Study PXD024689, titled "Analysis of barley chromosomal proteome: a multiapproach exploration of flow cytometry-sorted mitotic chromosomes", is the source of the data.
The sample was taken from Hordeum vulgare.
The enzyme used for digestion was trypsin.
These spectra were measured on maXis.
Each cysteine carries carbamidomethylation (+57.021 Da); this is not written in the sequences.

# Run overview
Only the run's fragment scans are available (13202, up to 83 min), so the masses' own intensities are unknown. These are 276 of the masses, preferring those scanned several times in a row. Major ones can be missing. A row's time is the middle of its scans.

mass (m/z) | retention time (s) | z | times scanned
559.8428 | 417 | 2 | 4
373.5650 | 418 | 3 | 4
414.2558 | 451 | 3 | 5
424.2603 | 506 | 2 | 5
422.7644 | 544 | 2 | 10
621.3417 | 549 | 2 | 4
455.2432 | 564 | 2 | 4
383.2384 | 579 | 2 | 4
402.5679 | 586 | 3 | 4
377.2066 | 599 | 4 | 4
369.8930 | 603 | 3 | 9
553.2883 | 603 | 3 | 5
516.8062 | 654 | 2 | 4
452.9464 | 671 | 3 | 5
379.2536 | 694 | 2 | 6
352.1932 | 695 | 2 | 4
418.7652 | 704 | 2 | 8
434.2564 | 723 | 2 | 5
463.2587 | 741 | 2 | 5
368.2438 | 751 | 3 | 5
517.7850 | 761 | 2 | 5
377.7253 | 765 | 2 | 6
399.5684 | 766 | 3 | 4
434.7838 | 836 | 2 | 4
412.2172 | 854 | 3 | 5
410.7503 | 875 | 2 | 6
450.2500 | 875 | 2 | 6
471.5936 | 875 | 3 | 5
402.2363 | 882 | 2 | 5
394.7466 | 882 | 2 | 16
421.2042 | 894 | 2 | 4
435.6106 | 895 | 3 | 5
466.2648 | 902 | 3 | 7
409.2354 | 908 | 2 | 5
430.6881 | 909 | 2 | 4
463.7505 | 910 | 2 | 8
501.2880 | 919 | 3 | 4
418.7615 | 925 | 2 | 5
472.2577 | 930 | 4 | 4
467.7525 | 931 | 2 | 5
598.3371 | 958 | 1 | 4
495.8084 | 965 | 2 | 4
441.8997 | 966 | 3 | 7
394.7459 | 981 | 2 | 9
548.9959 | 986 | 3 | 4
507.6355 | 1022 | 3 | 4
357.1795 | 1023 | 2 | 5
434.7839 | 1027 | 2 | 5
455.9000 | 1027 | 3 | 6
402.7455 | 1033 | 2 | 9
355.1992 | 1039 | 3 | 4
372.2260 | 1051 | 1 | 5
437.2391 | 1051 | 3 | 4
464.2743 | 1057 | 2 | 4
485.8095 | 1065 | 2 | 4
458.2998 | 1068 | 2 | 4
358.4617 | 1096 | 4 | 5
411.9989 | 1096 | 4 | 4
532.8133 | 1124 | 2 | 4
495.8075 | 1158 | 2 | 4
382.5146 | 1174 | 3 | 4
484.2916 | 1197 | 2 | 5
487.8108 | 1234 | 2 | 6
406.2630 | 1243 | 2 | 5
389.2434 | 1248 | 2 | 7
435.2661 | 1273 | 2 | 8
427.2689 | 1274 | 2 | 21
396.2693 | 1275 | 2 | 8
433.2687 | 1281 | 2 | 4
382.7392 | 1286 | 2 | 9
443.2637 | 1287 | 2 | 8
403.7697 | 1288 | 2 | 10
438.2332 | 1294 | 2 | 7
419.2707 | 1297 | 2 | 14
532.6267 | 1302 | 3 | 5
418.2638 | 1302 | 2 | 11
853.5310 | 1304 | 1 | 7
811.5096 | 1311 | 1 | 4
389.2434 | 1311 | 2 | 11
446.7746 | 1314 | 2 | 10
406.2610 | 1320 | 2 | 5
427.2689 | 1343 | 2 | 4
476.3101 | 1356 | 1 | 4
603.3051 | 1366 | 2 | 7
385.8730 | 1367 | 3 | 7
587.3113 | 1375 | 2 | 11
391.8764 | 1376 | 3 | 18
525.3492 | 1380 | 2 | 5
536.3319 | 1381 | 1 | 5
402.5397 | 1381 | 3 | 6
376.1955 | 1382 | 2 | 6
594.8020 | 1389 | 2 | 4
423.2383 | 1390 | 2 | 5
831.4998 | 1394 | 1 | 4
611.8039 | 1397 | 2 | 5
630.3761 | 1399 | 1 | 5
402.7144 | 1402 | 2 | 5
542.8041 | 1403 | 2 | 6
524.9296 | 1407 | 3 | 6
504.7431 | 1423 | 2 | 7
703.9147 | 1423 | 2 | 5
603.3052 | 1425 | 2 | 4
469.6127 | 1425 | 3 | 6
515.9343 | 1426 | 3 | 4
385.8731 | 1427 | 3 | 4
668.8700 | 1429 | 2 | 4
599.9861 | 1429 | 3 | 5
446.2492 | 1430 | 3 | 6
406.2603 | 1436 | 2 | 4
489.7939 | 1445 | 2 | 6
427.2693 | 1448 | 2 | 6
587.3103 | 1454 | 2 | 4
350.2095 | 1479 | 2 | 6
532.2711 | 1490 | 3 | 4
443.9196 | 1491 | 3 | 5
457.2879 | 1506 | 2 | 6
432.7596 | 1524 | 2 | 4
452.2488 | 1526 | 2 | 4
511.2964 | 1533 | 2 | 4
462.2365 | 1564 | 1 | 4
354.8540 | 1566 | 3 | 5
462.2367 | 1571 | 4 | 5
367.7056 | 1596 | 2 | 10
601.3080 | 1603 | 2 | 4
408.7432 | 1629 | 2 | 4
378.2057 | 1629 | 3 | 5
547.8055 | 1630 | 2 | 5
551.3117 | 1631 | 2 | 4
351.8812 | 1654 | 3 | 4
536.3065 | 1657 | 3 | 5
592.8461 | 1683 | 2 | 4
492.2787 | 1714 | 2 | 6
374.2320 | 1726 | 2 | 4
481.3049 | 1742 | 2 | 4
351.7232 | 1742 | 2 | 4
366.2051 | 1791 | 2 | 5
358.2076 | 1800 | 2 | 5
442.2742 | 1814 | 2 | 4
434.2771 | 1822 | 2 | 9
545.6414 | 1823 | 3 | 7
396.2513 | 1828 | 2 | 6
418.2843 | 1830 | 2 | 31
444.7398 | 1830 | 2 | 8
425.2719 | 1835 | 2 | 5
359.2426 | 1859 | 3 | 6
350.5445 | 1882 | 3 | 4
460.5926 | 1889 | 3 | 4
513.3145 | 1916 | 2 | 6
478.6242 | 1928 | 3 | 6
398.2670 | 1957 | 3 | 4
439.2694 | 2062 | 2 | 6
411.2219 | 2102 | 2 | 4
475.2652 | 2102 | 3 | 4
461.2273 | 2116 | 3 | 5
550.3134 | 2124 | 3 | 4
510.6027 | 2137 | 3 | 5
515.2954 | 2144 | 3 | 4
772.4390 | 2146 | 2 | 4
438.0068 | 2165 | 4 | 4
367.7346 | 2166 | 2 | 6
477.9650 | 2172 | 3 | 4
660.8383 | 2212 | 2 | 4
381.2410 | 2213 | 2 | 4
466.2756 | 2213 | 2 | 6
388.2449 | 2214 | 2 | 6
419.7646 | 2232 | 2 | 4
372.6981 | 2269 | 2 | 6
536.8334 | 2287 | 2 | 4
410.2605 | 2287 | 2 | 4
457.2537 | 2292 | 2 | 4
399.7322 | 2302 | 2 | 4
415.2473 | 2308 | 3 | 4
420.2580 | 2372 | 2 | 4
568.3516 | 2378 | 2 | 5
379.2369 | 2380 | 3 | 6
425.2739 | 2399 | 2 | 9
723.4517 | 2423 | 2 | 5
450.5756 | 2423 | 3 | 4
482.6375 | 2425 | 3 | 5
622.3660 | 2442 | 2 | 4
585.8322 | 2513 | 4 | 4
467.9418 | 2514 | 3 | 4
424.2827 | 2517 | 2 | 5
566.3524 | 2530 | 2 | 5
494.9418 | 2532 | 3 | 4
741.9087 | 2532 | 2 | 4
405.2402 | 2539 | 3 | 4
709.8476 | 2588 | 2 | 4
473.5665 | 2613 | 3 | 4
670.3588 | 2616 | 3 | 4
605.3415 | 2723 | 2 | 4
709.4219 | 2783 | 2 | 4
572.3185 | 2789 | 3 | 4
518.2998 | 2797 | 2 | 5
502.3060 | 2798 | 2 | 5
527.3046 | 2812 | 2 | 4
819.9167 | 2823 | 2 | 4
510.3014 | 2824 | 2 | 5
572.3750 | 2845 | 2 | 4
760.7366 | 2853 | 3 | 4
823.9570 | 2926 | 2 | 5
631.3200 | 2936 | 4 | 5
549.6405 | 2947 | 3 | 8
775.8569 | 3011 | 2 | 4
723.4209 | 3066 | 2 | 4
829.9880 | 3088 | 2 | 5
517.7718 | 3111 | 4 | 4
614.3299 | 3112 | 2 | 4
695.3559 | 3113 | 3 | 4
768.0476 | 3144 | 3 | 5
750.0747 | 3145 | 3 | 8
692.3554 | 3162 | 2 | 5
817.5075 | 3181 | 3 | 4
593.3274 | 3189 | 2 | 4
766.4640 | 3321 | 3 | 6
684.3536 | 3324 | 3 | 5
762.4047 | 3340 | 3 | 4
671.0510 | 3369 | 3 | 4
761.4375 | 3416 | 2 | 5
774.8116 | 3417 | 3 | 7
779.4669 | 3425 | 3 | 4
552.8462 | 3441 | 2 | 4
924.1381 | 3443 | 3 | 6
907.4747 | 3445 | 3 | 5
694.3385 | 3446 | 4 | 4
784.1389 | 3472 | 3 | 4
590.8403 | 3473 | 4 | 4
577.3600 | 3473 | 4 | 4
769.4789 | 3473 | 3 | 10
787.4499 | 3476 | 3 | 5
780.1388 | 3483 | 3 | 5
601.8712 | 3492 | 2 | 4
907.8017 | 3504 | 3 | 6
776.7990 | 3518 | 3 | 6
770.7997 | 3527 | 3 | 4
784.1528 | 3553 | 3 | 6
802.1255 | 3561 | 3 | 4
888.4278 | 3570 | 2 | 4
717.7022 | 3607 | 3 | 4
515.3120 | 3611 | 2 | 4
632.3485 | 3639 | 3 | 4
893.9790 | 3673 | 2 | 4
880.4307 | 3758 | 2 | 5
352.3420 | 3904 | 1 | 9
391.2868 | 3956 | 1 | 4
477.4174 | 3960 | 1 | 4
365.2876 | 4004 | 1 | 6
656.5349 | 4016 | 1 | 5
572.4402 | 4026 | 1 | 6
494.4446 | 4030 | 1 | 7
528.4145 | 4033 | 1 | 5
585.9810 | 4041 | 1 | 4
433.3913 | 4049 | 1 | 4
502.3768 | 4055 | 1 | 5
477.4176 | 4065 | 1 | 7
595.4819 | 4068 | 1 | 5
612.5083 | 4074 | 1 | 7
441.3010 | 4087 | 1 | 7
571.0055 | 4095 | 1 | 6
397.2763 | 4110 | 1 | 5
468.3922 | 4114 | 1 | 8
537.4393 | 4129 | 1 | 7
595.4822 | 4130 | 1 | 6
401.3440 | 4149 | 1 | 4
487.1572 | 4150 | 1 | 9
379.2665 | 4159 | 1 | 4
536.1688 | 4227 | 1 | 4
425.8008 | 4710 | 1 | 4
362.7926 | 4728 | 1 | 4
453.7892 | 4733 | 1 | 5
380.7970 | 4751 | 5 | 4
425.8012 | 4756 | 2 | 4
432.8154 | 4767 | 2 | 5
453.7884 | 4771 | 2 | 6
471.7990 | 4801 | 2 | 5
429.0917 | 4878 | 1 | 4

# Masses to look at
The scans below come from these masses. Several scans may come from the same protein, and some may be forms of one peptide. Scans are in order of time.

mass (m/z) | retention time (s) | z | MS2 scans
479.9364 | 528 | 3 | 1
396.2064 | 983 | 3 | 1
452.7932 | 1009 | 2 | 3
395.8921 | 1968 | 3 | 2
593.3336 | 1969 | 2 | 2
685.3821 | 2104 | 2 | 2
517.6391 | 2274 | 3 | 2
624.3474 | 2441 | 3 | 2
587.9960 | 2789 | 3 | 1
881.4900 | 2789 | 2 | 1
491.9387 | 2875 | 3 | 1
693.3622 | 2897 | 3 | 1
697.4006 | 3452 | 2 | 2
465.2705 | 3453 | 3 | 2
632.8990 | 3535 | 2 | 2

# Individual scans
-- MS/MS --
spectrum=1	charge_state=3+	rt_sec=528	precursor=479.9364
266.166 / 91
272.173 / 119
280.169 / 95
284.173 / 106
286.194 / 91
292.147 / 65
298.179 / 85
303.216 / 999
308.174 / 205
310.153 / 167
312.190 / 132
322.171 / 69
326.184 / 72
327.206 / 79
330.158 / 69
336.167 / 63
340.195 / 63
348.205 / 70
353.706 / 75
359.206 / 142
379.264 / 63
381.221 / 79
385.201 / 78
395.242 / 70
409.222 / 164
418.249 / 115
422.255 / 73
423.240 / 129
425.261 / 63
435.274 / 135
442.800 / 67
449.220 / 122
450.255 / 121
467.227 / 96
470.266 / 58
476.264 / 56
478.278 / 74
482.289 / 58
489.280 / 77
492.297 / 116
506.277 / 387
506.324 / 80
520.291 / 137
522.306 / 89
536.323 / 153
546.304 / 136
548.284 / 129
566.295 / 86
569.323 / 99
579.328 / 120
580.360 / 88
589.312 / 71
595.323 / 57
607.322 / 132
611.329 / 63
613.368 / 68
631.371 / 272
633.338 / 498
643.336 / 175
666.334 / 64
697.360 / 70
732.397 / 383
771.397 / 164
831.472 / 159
Interpretation: SPLTAHVVSGADKR
Chance of being right: 99%
Competing matches: none close
Protein: Peptidase S9 prolyl oligopeptidase catalytic domain-containing protein (LOC123439164, A0A8I6XT79)
Peak assignments: 280.17 [b3-18] | 286.19 [y2-17] | 298.18 [b3] | 303.22 [y2] | 308.17 [internal AHV] | 310.15 [internal TAH] | 353.71 [b7(2+)] | 381.22 [b4-18] | 409.22 [internal TAHV] | 418.25 [y3] | 423.24 [internal LTAH] | 470.27 [b5] | 476.26 [y9-17(2+)] | 489.28 [y4] | 520.29 [y10(2+)] | 546.30 [y5] | 579.33 [a6] | 589.31 [b6-18] | 607.32 [b6] | 633.34 [y6] | 732.40 [y7] | 831.47 [y8]

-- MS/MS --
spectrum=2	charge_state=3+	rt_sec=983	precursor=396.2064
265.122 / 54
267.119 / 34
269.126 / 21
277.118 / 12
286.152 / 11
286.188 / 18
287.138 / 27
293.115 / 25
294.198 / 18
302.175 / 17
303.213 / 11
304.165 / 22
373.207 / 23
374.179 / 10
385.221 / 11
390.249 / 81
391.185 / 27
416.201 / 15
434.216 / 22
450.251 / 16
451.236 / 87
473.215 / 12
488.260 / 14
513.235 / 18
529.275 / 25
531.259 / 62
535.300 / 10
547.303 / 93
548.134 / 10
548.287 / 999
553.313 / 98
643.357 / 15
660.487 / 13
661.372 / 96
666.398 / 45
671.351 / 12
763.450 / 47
Interpretation: MYEPLYSKR
Chance of being right: 99%
Competing matches: none close
Protein: Predicted protein (LOC123448266, F2DVK7)
Peak assignments: 267.12 [a2] | 286.19 [y2-17] | 303.21 [y2] | 390.25 [y3] | 535.30 [y4-18] | 553.31 [y4] | 666.40 [y5] | 763.45 [y6]

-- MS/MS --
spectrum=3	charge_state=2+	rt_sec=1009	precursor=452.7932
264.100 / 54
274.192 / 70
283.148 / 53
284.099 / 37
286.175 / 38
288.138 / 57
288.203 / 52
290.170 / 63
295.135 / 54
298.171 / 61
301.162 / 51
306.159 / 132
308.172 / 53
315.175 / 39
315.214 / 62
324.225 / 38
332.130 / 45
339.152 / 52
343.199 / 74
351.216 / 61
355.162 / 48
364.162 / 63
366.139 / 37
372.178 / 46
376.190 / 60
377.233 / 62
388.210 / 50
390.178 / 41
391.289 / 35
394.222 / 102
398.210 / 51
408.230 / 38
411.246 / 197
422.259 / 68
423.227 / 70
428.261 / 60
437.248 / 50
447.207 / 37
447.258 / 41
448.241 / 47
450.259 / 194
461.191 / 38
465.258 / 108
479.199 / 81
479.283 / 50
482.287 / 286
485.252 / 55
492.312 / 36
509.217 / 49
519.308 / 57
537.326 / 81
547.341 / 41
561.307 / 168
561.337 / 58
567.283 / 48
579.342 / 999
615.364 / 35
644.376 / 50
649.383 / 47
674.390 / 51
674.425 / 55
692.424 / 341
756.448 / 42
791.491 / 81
Interpretation: IVLPAHVR
Chance of being right: 99%
Competing matches: none close
Protein: DNA replication licensing factor MCM6 (LOC123427729, M0UEL1)
Peak assignments: 274.19 [y2] | 290.17 [y5(2+)] | 306.16 [internal PAH] | 308.17 [internal AHV] | 394.22 [y3-17] | 411.25 [y3] | 465.26 [y4-17] | 482.29 [y4] | 579.34 [y5] | 692.42 [y6] | 791.49 [y7]

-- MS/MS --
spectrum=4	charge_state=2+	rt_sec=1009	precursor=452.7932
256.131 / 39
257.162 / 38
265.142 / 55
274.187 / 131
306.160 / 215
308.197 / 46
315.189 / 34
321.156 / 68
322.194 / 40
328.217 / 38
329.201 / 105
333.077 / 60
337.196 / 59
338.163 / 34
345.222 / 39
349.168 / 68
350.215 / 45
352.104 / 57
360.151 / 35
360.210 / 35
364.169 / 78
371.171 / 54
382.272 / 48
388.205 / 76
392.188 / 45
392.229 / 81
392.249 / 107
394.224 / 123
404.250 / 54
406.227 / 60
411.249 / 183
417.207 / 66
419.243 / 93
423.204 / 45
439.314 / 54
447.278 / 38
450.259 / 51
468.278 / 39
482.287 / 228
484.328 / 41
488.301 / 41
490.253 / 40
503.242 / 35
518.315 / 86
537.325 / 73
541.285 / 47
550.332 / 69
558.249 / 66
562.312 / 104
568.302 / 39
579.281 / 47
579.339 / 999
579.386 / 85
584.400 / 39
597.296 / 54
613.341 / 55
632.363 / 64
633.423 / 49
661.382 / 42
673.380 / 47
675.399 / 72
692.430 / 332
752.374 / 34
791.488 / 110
Same precursor as scan 3 and at about the same time. Shared peaks include scan 3's y2, y3, y4, y5, y6 and y7.
Interpretation: IVLPAHVR
Chance of being right: 99%
Competing matches: none close
Protein: DNA replication licensing factor MCM6 (LOC123427729, M0UEL1)
Peak assignments: 257.16 [y2-17] | 274.19 [y2] | 306.16 [internal PAH] | 394.22 [y3-17] | 411.25 [y3] | 419.24 [internal LPAH] | 482.29 [y4] | 562.31 [y5-17] | 579.34 [y5] | 675.40 [y6-17] | 692.43 [y6] | 791.49 [y7]

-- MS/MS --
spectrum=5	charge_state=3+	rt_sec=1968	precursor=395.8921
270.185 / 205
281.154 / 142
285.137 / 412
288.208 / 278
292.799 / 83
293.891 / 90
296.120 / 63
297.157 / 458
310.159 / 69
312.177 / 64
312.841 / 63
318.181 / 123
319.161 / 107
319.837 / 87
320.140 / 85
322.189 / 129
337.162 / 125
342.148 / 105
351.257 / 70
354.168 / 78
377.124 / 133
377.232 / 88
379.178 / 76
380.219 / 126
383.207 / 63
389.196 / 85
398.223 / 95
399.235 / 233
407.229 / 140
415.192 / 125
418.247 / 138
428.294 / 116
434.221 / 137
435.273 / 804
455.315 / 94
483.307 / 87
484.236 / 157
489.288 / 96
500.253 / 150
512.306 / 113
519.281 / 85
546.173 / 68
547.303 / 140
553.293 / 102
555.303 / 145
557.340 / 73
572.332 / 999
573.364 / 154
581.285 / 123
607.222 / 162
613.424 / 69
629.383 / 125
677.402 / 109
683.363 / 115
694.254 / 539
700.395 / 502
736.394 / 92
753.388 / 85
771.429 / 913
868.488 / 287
Interpretation: AFVPAQHFIR
Chance of being right: 99%
Competing matches: none close
Protein: a variant or close relative of dynamin GTPase (LOC123404568, A0A8I6Y6C0)
Peak assignments: 288.21 [y2] | 297.16 [internal PAQ] | 318.18 [b3] | 337.16 [internal AQH] | 398.22 [internal HFI] | 418.25 [y3-17] | 435.27 [y3] | 484.24 [internal AQHF] | 555.30 [y4-17] | 572.33 [y4] | 581.29 [internal PAQHF] | 683.36 [y5-17] | 700.40 [y5] | 771.43 [y6] | 868.49 [y7]

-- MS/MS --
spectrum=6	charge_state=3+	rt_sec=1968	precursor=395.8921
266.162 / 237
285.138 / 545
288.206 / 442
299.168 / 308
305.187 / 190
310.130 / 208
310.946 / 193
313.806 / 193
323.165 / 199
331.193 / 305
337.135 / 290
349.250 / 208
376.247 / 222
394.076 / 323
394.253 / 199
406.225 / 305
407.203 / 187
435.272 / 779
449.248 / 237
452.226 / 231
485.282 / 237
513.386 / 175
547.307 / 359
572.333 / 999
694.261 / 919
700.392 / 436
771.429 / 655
The same precursor as scan 5 and at about the same time. Recurring here: that scan's y2, y3, y4, y5 and y6.
Interpretation: AFVPAQHFIR
Chance of being right: 99%
Competing matches: none close
Protein: a variant or close relative of dynamin GTPase (LOC123404568, A0A8I6Y6C0)
Peak assignments: 288.21 [y2] | 435.27 [y3] | 572.33 [y4] | 700.39 [y5] | 771.43 [y6]

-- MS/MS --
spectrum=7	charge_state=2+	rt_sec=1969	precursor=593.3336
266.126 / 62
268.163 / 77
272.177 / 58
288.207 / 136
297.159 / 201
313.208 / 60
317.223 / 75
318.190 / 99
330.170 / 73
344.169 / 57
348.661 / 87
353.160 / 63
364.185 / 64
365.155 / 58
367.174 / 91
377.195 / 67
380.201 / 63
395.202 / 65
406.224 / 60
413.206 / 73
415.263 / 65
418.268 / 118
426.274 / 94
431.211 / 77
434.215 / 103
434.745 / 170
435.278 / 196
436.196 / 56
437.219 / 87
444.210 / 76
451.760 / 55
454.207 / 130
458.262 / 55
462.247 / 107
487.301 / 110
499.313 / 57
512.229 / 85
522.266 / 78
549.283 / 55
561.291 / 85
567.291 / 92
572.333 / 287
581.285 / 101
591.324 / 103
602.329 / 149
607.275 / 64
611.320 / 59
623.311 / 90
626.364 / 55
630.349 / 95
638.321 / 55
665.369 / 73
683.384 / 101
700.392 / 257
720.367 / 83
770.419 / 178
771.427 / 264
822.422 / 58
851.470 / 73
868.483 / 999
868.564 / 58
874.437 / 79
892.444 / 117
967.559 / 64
The same neutral mass as scan 5, in a different charge state and at about the same time. Recurring here: scan 5's y2, y3, y4, y5, y6 and y7.
Interpretation: AFVPAQHFIR
Chance of being right: 99%
Competing matches: none close
Protein: a variant or close relative of dynamin GTPase (LOC123404568, A0A8I6Y6C0)
Peak assignments: 288.21 [y2] | 297.16 [internal PAQ] | 434.22 [internal PAQH] | 434.75 [y7(2+)] | 435.28 [y3] | 572.33 [y4] | 581.29 [internal PAQHF] | 700.39 [y5] | 771.43 [y6] | 868.48 [y7] | 967.56 [y8]

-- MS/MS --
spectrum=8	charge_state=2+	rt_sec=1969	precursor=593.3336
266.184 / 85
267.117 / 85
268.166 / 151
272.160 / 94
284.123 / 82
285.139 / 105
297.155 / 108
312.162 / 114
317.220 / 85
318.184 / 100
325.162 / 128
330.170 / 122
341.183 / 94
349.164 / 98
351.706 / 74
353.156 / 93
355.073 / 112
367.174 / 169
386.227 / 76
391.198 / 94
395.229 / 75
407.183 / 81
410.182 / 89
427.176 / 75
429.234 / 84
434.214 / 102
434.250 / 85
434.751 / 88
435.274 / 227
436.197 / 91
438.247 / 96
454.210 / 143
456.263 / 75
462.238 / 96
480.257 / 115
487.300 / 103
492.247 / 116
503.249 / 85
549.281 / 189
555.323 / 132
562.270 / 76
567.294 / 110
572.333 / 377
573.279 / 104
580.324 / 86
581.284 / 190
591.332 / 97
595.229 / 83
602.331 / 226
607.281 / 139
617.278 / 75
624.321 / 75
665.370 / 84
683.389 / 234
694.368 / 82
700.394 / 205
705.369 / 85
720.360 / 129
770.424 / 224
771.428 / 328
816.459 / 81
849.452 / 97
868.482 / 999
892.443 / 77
The same precursor as scan 7 and at about the same time. Recurring here: scan 7's y3, y4, y5, y6, y7 and y7(2+).
Interpretation: AFVPAQHFIR
Chance of being right: 99%
Competing matches: none close
Protein: a variant or close relative of dynamin GTPase (LOC123404568, A0A8I6Y6C0)
Peak assignments: 268.17 [internal VPA] | 297.16 [internal PAQ] | 318.18 [b3] | 386.23 [y6(2+)] | 434.21 [internal PAQH] | 434.75 [y7(2+)] | 435.27 [y3] | 572.33 [y4] | 581.28 [internal PAQHF] | 694.37 [internal PAQHFI] | 700.39 [y5] | 771.43 [y6] | 868.48 [y7]

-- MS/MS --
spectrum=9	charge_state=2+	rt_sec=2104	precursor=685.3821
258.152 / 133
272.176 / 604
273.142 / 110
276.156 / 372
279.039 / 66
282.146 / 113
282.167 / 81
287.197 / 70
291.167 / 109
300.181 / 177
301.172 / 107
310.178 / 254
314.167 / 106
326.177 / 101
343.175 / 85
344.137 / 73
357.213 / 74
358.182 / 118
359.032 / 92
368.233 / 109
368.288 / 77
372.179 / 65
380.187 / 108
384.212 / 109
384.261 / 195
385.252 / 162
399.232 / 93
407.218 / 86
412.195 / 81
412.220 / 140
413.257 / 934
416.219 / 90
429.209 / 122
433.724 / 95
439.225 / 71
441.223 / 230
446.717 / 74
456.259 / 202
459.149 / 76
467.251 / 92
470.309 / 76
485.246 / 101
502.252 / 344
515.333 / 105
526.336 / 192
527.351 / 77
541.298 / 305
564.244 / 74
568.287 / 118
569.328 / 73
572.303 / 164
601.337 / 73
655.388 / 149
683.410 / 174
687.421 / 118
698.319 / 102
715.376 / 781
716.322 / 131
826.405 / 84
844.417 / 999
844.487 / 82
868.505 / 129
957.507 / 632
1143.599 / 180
Interpretation: LLWIEGRPEEK
Chance of being right: 99%
Competing matches: none close
Protein: Peptidase S9 prolyl oligopeptidase catalytic domain-containing protein (LOC123439164, A0A8I6XT79)
Peak assignments: 276.16 [y2] | 343.18 [internal EGR] | 413.26 [b3] | 456.26 [internal IEGR] | 502.25 [y4] | 526.34 [b4] | 572.30 [y9(2+)] | 655.39 [b5] | 715.38 [y6] | 826.41 [y7-18] | 844.42 [y7] | 868.51 [b7] | 957.51 [y8] | 1143.60 [y9]

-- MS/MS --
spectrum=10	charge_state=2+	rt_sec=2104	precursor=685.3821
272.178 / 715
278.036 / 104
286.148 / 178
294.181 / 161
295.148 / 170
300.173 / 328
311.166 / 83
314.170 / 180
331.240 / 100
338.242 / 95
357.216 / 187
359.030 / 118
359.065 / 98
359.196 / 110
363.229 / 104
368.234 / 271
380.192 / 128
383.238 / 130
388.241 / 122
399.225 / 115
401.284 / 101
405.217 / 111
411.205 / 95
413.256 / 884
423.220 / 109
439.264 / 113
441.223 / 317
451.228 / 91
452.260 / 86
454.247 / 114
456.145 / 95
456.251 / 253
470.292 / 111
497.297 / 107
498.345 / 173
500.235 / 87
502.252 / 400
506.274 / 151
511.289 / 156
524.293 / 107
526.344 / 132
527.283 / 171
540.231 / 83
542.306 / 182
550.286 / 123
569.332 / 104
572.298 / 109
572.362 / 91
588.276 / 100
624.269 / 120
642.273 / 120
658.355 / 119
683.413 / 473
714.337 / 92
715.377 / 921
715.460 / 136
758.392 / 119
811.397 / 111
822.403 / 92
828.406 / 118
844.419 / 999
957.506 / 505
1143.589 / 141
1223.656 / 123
The same precursor as scan 9 and at about the same time. Shared peaks include that scan's b3, b4, y4, y6, y7, y8, y9 and y9(2+).
Interpretation: LLWIEGRPEEK
Chance of being right: 99%
Competing matches: none close
Protein: Peptidase S9 prolyl oligopeptidase catalytic domain-containing protein (LOC123439164, A0A8I6XT79)
Peak assignments: 413.26 [b3] | 498.35 [a4] | 502.25 [y4] | 526.34 [b4] | 572.30 [y9(2+)] | 658.36 [y5] | 715.38 [y6] | 844.42 [y7] | 957.51 [y8] | 1143.59 [y9] | 1223.66 [b10]

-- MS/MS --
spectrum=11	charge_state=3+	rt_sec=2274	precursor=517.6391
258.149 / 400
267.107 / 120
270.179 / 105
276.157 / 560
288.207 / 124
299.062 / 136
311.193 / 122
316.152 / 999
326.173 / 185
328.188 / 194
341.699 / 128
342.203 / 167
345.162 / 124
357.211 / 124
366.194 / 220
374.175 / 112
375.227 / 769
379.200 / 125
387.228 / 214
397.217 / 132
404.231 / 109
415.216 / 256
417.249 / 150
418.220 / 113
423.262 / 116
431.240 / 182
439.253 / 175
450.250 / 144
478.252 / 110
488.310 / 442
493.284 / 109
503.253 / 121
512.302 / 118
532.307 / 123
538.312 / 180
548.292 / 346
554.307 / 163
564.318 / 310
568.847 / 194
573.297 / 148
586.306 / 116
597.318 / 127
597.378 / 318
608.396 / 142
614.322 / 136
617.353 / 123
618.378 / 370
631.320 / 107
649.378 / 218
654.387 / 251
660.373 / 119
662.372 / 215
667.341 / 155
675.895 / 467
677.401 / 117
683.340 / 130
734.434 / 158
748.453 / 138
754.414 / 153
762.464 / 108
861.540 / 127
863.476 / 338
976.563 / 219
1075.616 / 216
Interpretation: SLDVILRHEIVEK
Chance of being right: 99%
Competing matches: none close
Protein: DNA replication licensing factor MCM6 (LOC123427729, M0UEL1)
Peak assignments: 258.15 [y2-18] | 276.16 [y2] | 316.15 [b3] | 328.19 [internal LDV] | 342.20 [internal EIV] | 357.21 [y3-18] | 375.23 [y3] | 387.23 [a4] | 397.22 [b4-18] | 415.22 [b4] | 488.31 [y4] | 512.30 [y8(2+)] | 532.31 [b9(2+)] | 568.85 [y9(2+)] | 617.35 [y5] | 618.38 [y10(2+)] | 675.90 [y11(2+)] | 754.41 [y6]

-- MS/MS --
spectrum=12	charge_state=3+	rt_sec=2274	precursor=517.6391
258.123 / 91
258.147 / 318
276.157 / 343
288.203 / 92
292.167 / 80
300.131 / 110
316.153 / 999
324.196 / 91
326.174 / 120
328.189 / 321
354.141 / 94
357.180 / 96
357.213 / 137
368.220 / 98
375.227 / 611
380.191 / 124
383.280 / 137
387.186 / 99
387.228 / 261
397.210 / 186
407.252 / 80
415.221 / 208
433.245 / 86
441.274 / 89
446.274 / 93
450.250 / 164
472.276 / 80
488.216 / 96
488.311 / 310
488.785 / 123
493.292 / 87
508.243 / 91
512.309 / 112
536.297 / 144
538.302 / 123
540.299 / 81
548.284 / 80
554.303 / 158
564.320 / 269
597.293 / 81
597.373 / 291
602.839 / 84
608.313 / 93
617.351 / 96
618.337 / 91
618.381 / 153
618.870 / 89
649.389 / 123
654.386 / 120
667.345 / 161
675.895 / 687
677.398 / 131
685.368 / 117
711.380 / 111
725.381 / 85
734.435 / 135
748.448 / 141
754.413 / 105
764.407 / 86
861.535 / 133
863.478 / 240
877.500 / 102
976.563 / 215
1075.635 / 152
Same precursor as scan 11 and at about the same time. The peaks in common include scan 11's y2, y3, y4, y5, y6, y8(2+), y10(2+) and y11(2+).
Interpretation: SLDVILRHEIVEK
Chance of being right: 99%
Competing matches: none close
Protein: DNA replication licensing factor MCM6 (LOC123427729, M0UEL1)
Peak assignments: 258.15 [y2-18] | 276.16 [y2] | 316.15 [b3] | 328.19 [internal LDV] | 357.21 [y3-18] | 375.23 [y3] | 383.28 [internal ILR] | 387.23 [a4] | 397.21 [b4-18] | 407.25 [internal LRH] | 415.22 [b4] | 441.27 [internal LDVI] | 488.31 [y4] | 512.31 [y8(2+)] | 536.30 [internal LRHE] | 617.35 [y5] | 618.38 [y10(2+)] | 675.90 [y11(2+)] | 754.41 [y6]

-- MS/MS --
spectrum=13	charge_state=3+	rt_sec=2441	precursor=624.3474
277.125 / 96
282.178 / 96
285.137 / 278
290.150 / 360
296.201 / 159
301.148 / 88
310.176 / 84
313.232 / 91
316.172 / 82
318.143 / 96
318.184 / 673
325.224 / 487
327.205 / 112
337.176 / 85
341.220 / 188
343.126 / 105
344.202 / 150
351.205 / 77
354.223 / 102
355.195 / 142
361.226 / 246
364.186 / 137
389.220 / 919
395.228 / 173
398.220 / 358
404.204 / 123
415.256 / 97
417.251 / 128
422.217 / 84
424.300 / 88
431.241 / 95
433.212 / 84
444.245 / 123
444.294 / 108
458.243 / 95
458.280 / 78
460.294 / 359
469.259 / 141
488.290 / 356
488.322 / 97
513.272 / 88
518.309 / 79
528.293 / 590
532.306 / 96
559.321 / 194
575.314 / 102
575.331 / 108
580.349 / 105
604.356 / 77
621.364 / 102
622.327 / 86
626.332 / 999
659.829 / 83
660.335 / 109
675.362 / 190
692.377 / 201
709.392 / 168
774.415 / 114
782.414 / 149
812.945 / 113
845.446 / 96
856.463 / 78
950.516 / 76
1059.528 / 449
Interpretation: VFAAVPVKPSAEFPNAAR
Chance of being right: 90%
Competing matches: none close
Protein: Predicted protein (LOC123424850, F2EG53)
Peak assignments: 290.15 [internal FAA] | 296.20 [internal VPV] | 318.18 [b3] | 325.22 [internal PVK] | 361.23 [a4] | 389.22 [b4] | 431.24 [y4] | 460.29 [a5] | 488.29 [b5] | 528.29 [y5] | 580.35 [internal PVKPSA] | 675.36 [y6] | 692.38 [y13(2+)] | 812.95 [y16(2+)] | 1059.53 [y10]

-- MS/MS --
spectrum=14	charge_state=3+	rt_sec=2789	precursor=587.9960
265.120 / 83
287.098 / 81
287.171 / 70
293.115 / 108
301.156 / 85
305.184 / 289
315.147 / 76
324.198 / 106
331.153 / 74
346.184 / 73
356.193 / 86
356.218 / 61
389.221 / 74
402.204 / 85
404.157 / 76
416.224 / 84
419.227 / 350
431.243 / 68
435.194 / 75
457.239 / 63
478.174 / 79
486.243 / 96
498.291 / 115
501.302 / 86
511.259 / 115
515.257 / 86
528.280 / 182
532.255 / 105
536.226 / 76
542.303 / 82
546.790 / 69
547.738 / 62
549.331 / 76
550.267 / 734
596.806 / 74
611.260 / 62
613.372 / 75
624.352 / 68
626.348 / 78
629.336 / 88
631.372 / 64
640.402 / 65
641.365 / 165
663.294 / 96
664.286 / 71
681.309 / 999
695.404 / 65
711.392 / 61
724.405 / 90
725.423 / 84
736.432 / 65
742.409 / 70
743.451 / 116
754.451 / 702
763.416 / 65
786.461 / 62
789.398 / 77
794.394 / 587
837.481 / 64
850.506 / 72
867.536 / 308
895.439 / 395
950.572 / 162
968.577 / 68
Interpretation: ILLKGDNITLMMNTGK
Chance of being right: 99%
Competing matches: none close
Protein: Small nuclear ribonucleoprotein E (A0A8I7BEK4)
Peak assignments: 287.10 [internal GDN] | 287.17 [y3-18] | 305.18 [y3] | 402.20 [y4-17] | 419.23 [y4] | 532.26 [y5-18] | 550.27 [y5] | 640.40 [b6] | 663.29 [y6-18] | 664.29 [y6-17] | 681.31 [y6] | 736.43 [b7-18] | 754.45 [b7] | 794.39 [y7] | 850.51 [b8-17] | 867.54 [b8] | 895.44 [y8] | 950.57 [b9-18] | 968.58 [b9]

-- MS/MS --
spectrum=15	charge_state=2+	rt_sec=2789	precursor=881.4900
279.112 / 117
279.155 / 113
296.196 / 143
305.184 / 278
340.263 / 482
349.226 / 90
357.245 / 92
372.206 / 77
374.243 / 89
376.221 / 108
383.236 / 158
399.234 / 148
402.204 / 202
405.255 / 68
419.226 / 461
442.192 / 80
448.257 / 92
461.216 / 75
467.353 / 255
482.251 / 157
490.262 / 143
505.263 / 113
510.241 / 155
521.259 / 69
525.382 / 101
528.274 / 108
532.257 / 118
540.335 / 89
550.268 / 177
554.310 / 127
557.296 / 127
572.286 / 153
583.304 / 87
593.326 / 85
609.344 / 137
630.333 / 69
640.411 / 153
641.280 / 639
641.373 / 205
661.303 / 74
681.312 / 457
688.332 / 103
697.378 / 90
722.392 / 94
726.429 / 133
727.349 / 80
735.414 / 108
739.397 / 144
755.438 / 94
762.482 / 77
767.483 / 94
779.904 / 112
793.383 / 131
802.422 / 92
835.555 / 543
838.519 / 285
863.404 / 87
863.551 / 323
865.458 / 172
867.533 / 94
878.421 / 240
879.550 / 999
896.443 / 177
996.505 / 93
Same neutral mass as scan 14, at another charge and at about the same time. The peaks in common include scan 14's b6, b8, y3, y4, y5 and y6.
Interpretation: ILLKGDNITLMMNTGK
Chance of being right: 99%
Competing matches: none close
Protein: Small nuclear ribonucleoprotein E (A0A8I7BEK4)
Peak assignments: 305.18 [y3] | 340.26 [b3] | 402.20 [y4-17] | 419.23 [y4] | 525.38 [b5] | 532.26 [y5-18] | 550.27 [y5] | 640.41 [b6] | 681.31 [y6] | 867.53 [b8] | 878.42 [y8-17]

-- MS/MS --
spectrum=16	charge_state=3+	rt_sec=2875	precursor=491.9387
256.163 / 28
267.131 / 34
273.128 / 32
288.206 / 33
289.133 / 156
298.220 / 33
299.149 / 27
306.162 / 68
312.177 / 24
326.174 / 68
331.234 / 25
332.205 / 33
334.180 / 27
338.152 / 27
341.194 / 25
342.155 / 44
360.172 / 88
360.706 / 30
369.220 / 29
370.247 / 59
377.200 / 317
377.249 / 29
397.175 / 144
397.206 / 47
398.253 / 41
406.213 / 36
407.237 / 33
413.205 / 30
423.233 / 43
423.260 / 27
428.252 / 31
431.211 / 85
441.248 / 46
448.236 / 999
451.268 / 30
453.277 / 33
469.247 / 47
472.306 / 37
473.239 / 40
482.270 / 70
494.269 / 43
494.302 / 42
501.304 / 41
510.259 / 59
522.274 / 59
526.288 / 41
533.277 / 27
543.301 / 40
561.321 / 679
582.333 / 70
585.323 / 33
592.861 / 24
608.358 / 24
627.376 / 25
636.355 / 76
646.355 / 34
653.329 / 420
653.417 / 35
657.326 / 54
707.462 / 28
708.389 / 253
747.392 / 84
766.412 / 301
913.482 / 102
Interpretation: AGKPSPDIFLAAMR
Chance of being right: 99%
Competing matches: none close
Protein: glycerol-1-phosphatase (LOC123445562, A0A8I7B6G8)
Peak assignments: 289.13 [y2-17] | 306.16 [y2] | 326.17 [internal PDI] | 360.17 [y3-17] | 377.20 [y3] | 397.18 [internal PSPD] | 413.21 [internal SPDI] | 423.23 [b5-18] | 431.21 [y4-17] | 441.25 [b5] | 448.24 [y4] | 473.24 [internal PDIF] | 510.26 [internal PSPDI] | 561.32 [y5] | 653.33 [b7] | 657.33 [internal PSPDIF] | 708.39 [y6] | 766.41 [b8] | 913.48 [b9]

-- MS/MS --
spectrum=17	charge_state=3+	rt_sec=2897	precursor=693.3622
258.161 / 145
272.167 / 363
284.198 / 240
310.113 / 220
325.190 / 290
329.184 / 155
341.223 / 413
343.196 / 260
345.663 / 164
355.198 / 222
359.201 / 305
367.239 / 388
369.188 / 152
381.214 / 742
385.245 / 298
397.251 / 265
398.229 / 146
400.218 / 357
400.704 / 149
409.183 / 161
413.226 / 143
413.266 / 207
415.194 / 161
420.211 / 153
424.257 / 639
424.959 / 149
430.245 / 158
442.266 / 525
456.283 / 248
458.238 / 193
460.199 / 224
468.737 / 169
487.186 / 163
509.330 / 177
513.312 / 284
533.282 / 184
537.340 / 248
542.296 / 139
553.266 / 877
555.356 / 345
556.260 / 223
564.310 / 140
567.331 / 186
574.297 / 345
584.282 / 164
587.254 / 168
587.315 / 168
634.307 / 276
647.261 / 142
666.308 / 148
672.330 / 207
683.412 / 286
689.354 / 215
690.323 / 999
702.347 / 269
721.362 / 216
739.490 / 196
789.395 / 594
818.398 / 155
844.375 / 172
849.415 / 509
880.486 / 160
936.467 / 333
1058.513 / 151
Interpretation: VALGTLQSEGSVFVHGDSFK
Chance of being right: 99%
Competing matches: none close
Protein: DNA replication licensing factor MCM4 (LOC123443682, F2D1Z2)
Peak assignments: 284.20 [b3] | 310.11 [internal HGD] | 329.18 [internal LQS] | 341.22 [b4] | 345.66 [y6(2+)] | 381.21 [y3] | 385.25 [internal LGTL] | 400.22 [internal GTLQ] | 409.18 [internal VHGD] | 424.26 [b5-18] | 442.27 [b5] | 468.74 [y8(2+)] | 537.34 [b6-18] | 553.27 [y5] | 555.36 [b6] | 683.41 [b7] | 690.32 [y6] | 789.40 [y7] | 849.42 [b17(2+)] | 936.47 [y8]

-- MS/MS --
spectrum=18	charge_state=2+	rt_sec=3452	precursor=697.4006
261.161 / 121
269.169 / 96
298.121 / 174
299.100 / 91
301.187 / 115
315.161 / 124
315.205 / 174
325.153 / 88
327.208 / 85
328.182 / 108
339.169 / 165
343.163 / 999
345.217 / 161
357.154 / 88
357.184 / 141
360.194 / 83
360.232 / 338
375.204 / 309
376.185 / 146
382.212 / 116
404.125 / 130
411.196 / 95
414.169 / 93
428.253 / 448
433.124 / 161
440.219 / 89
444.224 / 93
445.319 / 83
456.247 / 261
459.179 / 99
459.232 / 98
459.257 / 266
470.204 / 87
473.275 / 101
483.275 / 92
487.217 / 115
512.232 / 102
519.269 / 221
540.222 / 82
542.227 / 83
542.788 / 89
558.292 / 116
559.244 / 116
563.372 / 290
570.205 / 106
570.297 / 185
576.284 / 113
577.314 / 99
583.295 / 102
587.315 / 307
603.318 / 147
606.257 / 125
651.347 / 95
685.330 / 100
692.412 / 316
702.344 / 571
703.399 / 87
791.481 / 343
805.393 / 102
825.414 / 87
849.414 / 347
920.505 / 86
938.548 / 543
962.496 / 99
Interpretation: VENIFVEFLKR
Chance of being right: 99%
Competing matches: none close
Protein: DNA replication licensing factor MCM6 (LOC123427729, M0UEL1)
Peak assignments: 325.15 [b3-18] | 343.16 [b3] | 360.23 [internal IFV] | 375.20 [internal NIF] | 428.25 [a4] | 456.25 [b4] | 563.37 [y4] | 603.32 [b5] | 692.41 [y5] | 791.48 [y6] | 938.55 [y7]

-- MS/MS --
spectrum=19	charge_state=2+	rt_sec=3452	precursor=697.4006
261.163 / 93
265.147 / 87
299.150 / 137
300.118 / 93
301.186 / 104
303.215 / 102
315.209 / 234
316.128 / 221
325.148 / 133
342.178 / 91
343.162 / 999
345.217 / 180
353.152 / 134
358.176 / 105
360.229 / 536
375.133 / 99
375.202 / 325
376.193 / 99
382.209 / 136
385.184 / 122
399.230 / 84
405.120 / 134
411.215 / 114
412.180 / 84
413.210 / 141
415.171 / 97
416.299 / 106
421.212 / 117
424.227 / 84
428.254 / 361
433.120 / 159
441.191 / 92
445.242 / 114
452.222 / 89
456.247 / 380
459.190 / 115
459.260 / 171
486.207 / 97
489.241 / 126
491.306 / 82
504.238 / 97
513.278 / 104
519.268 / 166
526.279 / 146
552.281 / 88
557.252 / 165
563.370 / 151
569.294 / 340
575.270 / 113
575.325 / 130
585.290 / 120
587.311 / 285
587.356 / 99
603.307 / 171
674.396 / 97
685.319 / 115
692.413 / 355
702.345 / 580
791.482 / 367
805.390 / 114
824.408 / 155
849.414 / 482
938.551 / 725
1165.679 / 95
The same precursor as scan 18 and at about the same time. The peaks in common include scan 18's b3, b4, y4, y5, y6 and y7.
Interpretation: VENIFVEFLKR
Chance of being right: 99%
Competing matches: none close
Protein: DNA replication licensing factor MCM6 (LOC123427729, M0UEL1)
Peak assignments: 303.22 [y2] | 325.15 [b3-18] | 343.16 [b3] | 360.23 [internal IFV] | 375.20 [internal NIF] | 416.30 [y3] | 428.25 [a4] | 456.25 [b4] | 563.37 [y4] | 674.40 [y5-18] | 692.41 [y5] | 791.48 [y6] | 938.55 [y7] | 1165.68 [y9]

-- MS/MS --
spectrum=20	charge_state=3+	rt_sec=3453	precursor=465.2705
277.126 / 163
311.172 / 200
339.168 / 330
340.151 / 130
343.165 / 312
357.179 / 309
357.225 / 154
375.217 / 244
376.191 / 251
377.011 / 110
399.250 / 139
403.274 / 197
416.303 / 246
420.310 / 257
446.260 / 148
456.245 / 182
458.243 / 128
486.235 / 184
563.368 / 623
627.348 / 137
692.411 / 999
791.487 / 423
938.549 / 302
The same neutral mass as scan 18, at another charge and at about the same time. Recurring here: scan 18's b3, b4, y4, y5, y6 and y7.
Interpretation: VENIFVEFLKR
Chance of being right: 99%
Competing matches: none close
Protein: DNA replication licensing factor MCM6 (LOC123427729, M0UEL1)
Peak assignments: 339.17 [internal ENI-18] | 343.17 [b3] | 357.18 [internal ENI] | 376.19 [internal FVE] | 416.30 [y3] | 456.25 [b4] | 563.37 [y4] | 692.41 [y5] | 791.49 [y6] | 938.55 [y7]

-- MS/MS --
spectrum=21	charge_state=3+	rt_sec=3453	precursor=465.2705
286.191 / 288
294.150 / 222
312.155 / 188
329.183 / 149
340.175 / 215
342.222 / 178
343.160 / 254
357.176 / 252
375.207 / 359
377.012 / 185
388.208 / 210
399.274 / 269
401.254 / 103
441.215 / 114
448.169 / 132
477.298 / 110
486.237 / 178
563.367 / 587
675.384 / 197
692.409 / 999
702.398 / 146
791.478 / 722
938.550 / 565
Same precursor as scan 20 and at about the same time. The peaks in common include that scan's b3, y4, y5, y6 and y7.
Interpretation: VENIFVEFLKR
Chance of being right: 99%
Competing matches: none close
Protein: DNA replication licensing factor MCM6 (LOC123427729, M0UEL1)
Peak assignments: 286.19 [y2-17] | 343.16 [b3] | 357.18 [internal ENI] | 399.27 [y3-17] | 563.37 [y4] | 675.38 [y5-17] | 692.41 [y5] | 791.48 [y6] | 938.55 [y7]

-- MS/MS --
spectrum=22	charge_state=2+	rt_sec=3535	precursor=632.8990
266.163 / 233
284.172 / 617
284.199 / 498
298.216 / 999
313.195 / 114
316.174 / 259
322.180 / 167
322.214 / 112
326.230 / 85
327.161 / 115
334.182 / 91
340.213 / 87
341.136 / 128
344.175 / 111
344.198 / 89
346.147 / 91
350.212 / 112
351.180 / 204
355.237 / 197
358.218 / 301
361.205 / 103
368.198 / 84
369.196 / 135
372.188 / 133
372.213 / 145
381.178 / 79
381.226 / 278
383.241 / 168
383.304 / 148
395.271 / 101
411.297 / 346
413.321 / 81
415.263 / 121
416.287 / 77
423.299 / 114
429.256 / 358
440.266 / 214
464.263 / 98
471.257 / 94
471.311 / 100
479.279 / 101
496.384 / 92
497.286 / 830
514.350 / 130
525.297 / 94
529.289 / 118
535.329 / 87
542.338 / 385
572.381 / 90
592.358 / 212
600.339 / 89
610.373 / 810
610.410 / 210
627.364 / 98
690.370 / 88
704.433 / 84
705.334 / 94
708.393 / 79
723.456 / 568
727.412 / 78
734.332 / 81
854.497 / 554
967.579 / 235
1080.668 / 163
Interpretation: ALLLMLLGGVHK
Chance of being right: 99%
Competing matches: none close
Protein: DNA replication licensing factor MCM6 (LOC123427729, M0UEL1)
Peak assignments: 266.16 [y2-18] | 284.17 [y2] | 284.20 [internal LLG] | 298.22 [b3] | 351.18 [internal GGVH] | 358.22 [internal LLM] | 383.24 [y3] | 383.30 [a4] | 411.30 [b4] | 440.27 [y4] | 497.29 [y5] | 542.34 [b5] | 610.37 [y6] | 723.46 [y7] | 854.50 [y8] | 967.58 [y9] | 1080.67 [y10]

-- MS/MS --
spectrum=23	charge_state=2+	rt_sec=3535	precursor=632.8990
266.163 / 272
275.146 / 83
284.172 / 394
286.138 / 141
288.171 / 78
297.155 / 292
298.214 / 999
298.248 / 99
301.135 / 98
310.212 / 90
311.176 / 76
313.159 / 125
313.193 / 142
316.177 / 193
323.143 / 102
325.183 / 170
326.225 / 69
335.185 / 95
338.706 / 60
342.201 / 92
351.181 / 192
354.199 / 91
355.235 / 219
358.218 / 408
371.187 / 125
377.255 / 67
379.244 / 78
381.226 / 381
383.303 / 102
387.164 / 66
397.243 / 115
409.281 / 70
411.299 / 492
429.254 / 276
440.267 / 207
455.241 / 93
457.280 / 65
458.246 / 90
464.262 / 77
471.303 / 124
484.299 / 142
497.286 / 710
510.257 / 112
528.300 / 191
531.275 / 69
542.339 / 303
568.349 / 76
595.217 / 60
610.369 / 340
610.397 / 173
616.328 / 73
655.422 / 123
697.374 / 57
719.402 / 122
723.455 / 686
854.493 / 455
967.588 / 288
Same precursor as scan 22 and at about the same time. The peaks in common include that scan's b5, y2, y4, y5, y6, y7, y8 and y9.
Interpretation: ALLLMLLGGVHK
Chance of being right: 99%
Competing matches: none close
Protein: DNA replication licensing factor MCM6 (LOC123427729, M0UEL1)
Peak assignments: 266.16 [y2-18] | 284.17 [y2] | 298.21 [b3] | 351.18 [internal GGVH] | 358.22 [internal LLM] | 383.30 [a4] | 411.30 [b4] | 440.27 [y4] | 471.30 [internal LLLM] | 484.30 [y9(2+)] | 497.29 [y5] | 542.34 [b5] | 610.37 [y6] | 655.42 [b6] | 723.46 [y7] | 854.49 [y8] | 967.59 [y9]

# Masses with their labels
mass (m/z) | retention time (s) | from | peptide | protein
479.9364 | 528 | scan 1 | SPLTAHVVSGADKR | Peptidase S9 prolyl oligopeptidase catalytic domain-containing protein (A0A8I6XT79)
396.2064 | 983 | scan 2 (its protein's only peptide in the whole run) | MYEPLYSKR | Predicted protein (F2DVK7) (rests on one peptide)
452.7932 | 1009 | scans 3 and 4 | IVLPAHVR | DNA replication licensing factor MCM6 (M0UEL1)
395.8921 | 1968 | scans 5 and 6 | AFVPAQHFIR | a variant or close relative of dynamin GTPase (A0A8I6Y6C0)
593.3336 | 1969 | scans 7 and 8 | AFVPAQHFIR | a variant or close relative of dynamin GTPase (A0A8I6Y6C0)
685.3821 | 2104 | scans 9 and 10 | LLWIEGRPEEK | Peptidase S9 prolyl oligopeptidase catalytic domain-containing protein (A0A8I6XT79)
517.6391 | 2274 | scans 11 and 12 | SLDVILRHEIVEK | DNA replication licensing factor MCM6 (M0UEL1)
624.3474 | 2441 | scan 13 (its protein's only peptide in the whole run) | VFAAVPVKPSAEFPNAAR | Predicted protein (F2EG53) (rests on one peptide)
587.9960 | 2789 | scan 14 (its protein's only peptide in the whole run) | ILLKGDNITLMMNTGK | Small nuclear ribonucleoprotein E (A0A8I7BEK4) (rests on one peptide)
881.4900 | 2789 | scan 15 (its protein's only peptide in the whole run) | ILLKGDNITLMMNTGK | Small nuclear ribonucleoprotein E (A0A8I7BEK4) (rests on one peptide)
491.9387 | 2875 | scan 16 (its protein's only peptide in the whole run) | AGKPSPDIFLAAMR | glycerol-1-phosphatase (A0A8I7B6G8) (rests on one peptide)
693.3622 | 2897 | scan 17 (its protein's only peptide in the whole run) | VALGTLQSEGSVFVHGDSFK | DNA replication licensing factor MCM4 (F2D1Z2) (rests on one peptide)
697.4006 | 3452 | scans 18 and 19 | VENIFVEFLKR | DNA replication licensing factor MCM6 (M0UEL1)
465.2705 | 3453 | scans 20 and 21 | VENIFVEFLKR | DNA replication licensing factor MCM6 (M0UEL1)
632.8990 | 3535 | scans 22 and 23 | ALLLMLLGGVHK | DNA replication licensing factor MCM6 (M0UEL1)

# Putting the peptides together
- Scans 1, 9 and 10: 2 peptides of Peptidase S9 prolyl oligopeptidase catalytic domain-containing protein (LOC123439164, A0A8I6XT79). These scans cover residues 37-50 and 62-72 of its 684 residues.
- Scans 3, 4, 11, 12, 18, 19, 20, 21, 22 and 23: 4 peptides of DNA replication licensing factor MCM6 (LOC123427729, M0UEL1). These scans cover residues 16-26, 224-236, 370-381 and 642-649 of its 818 residues.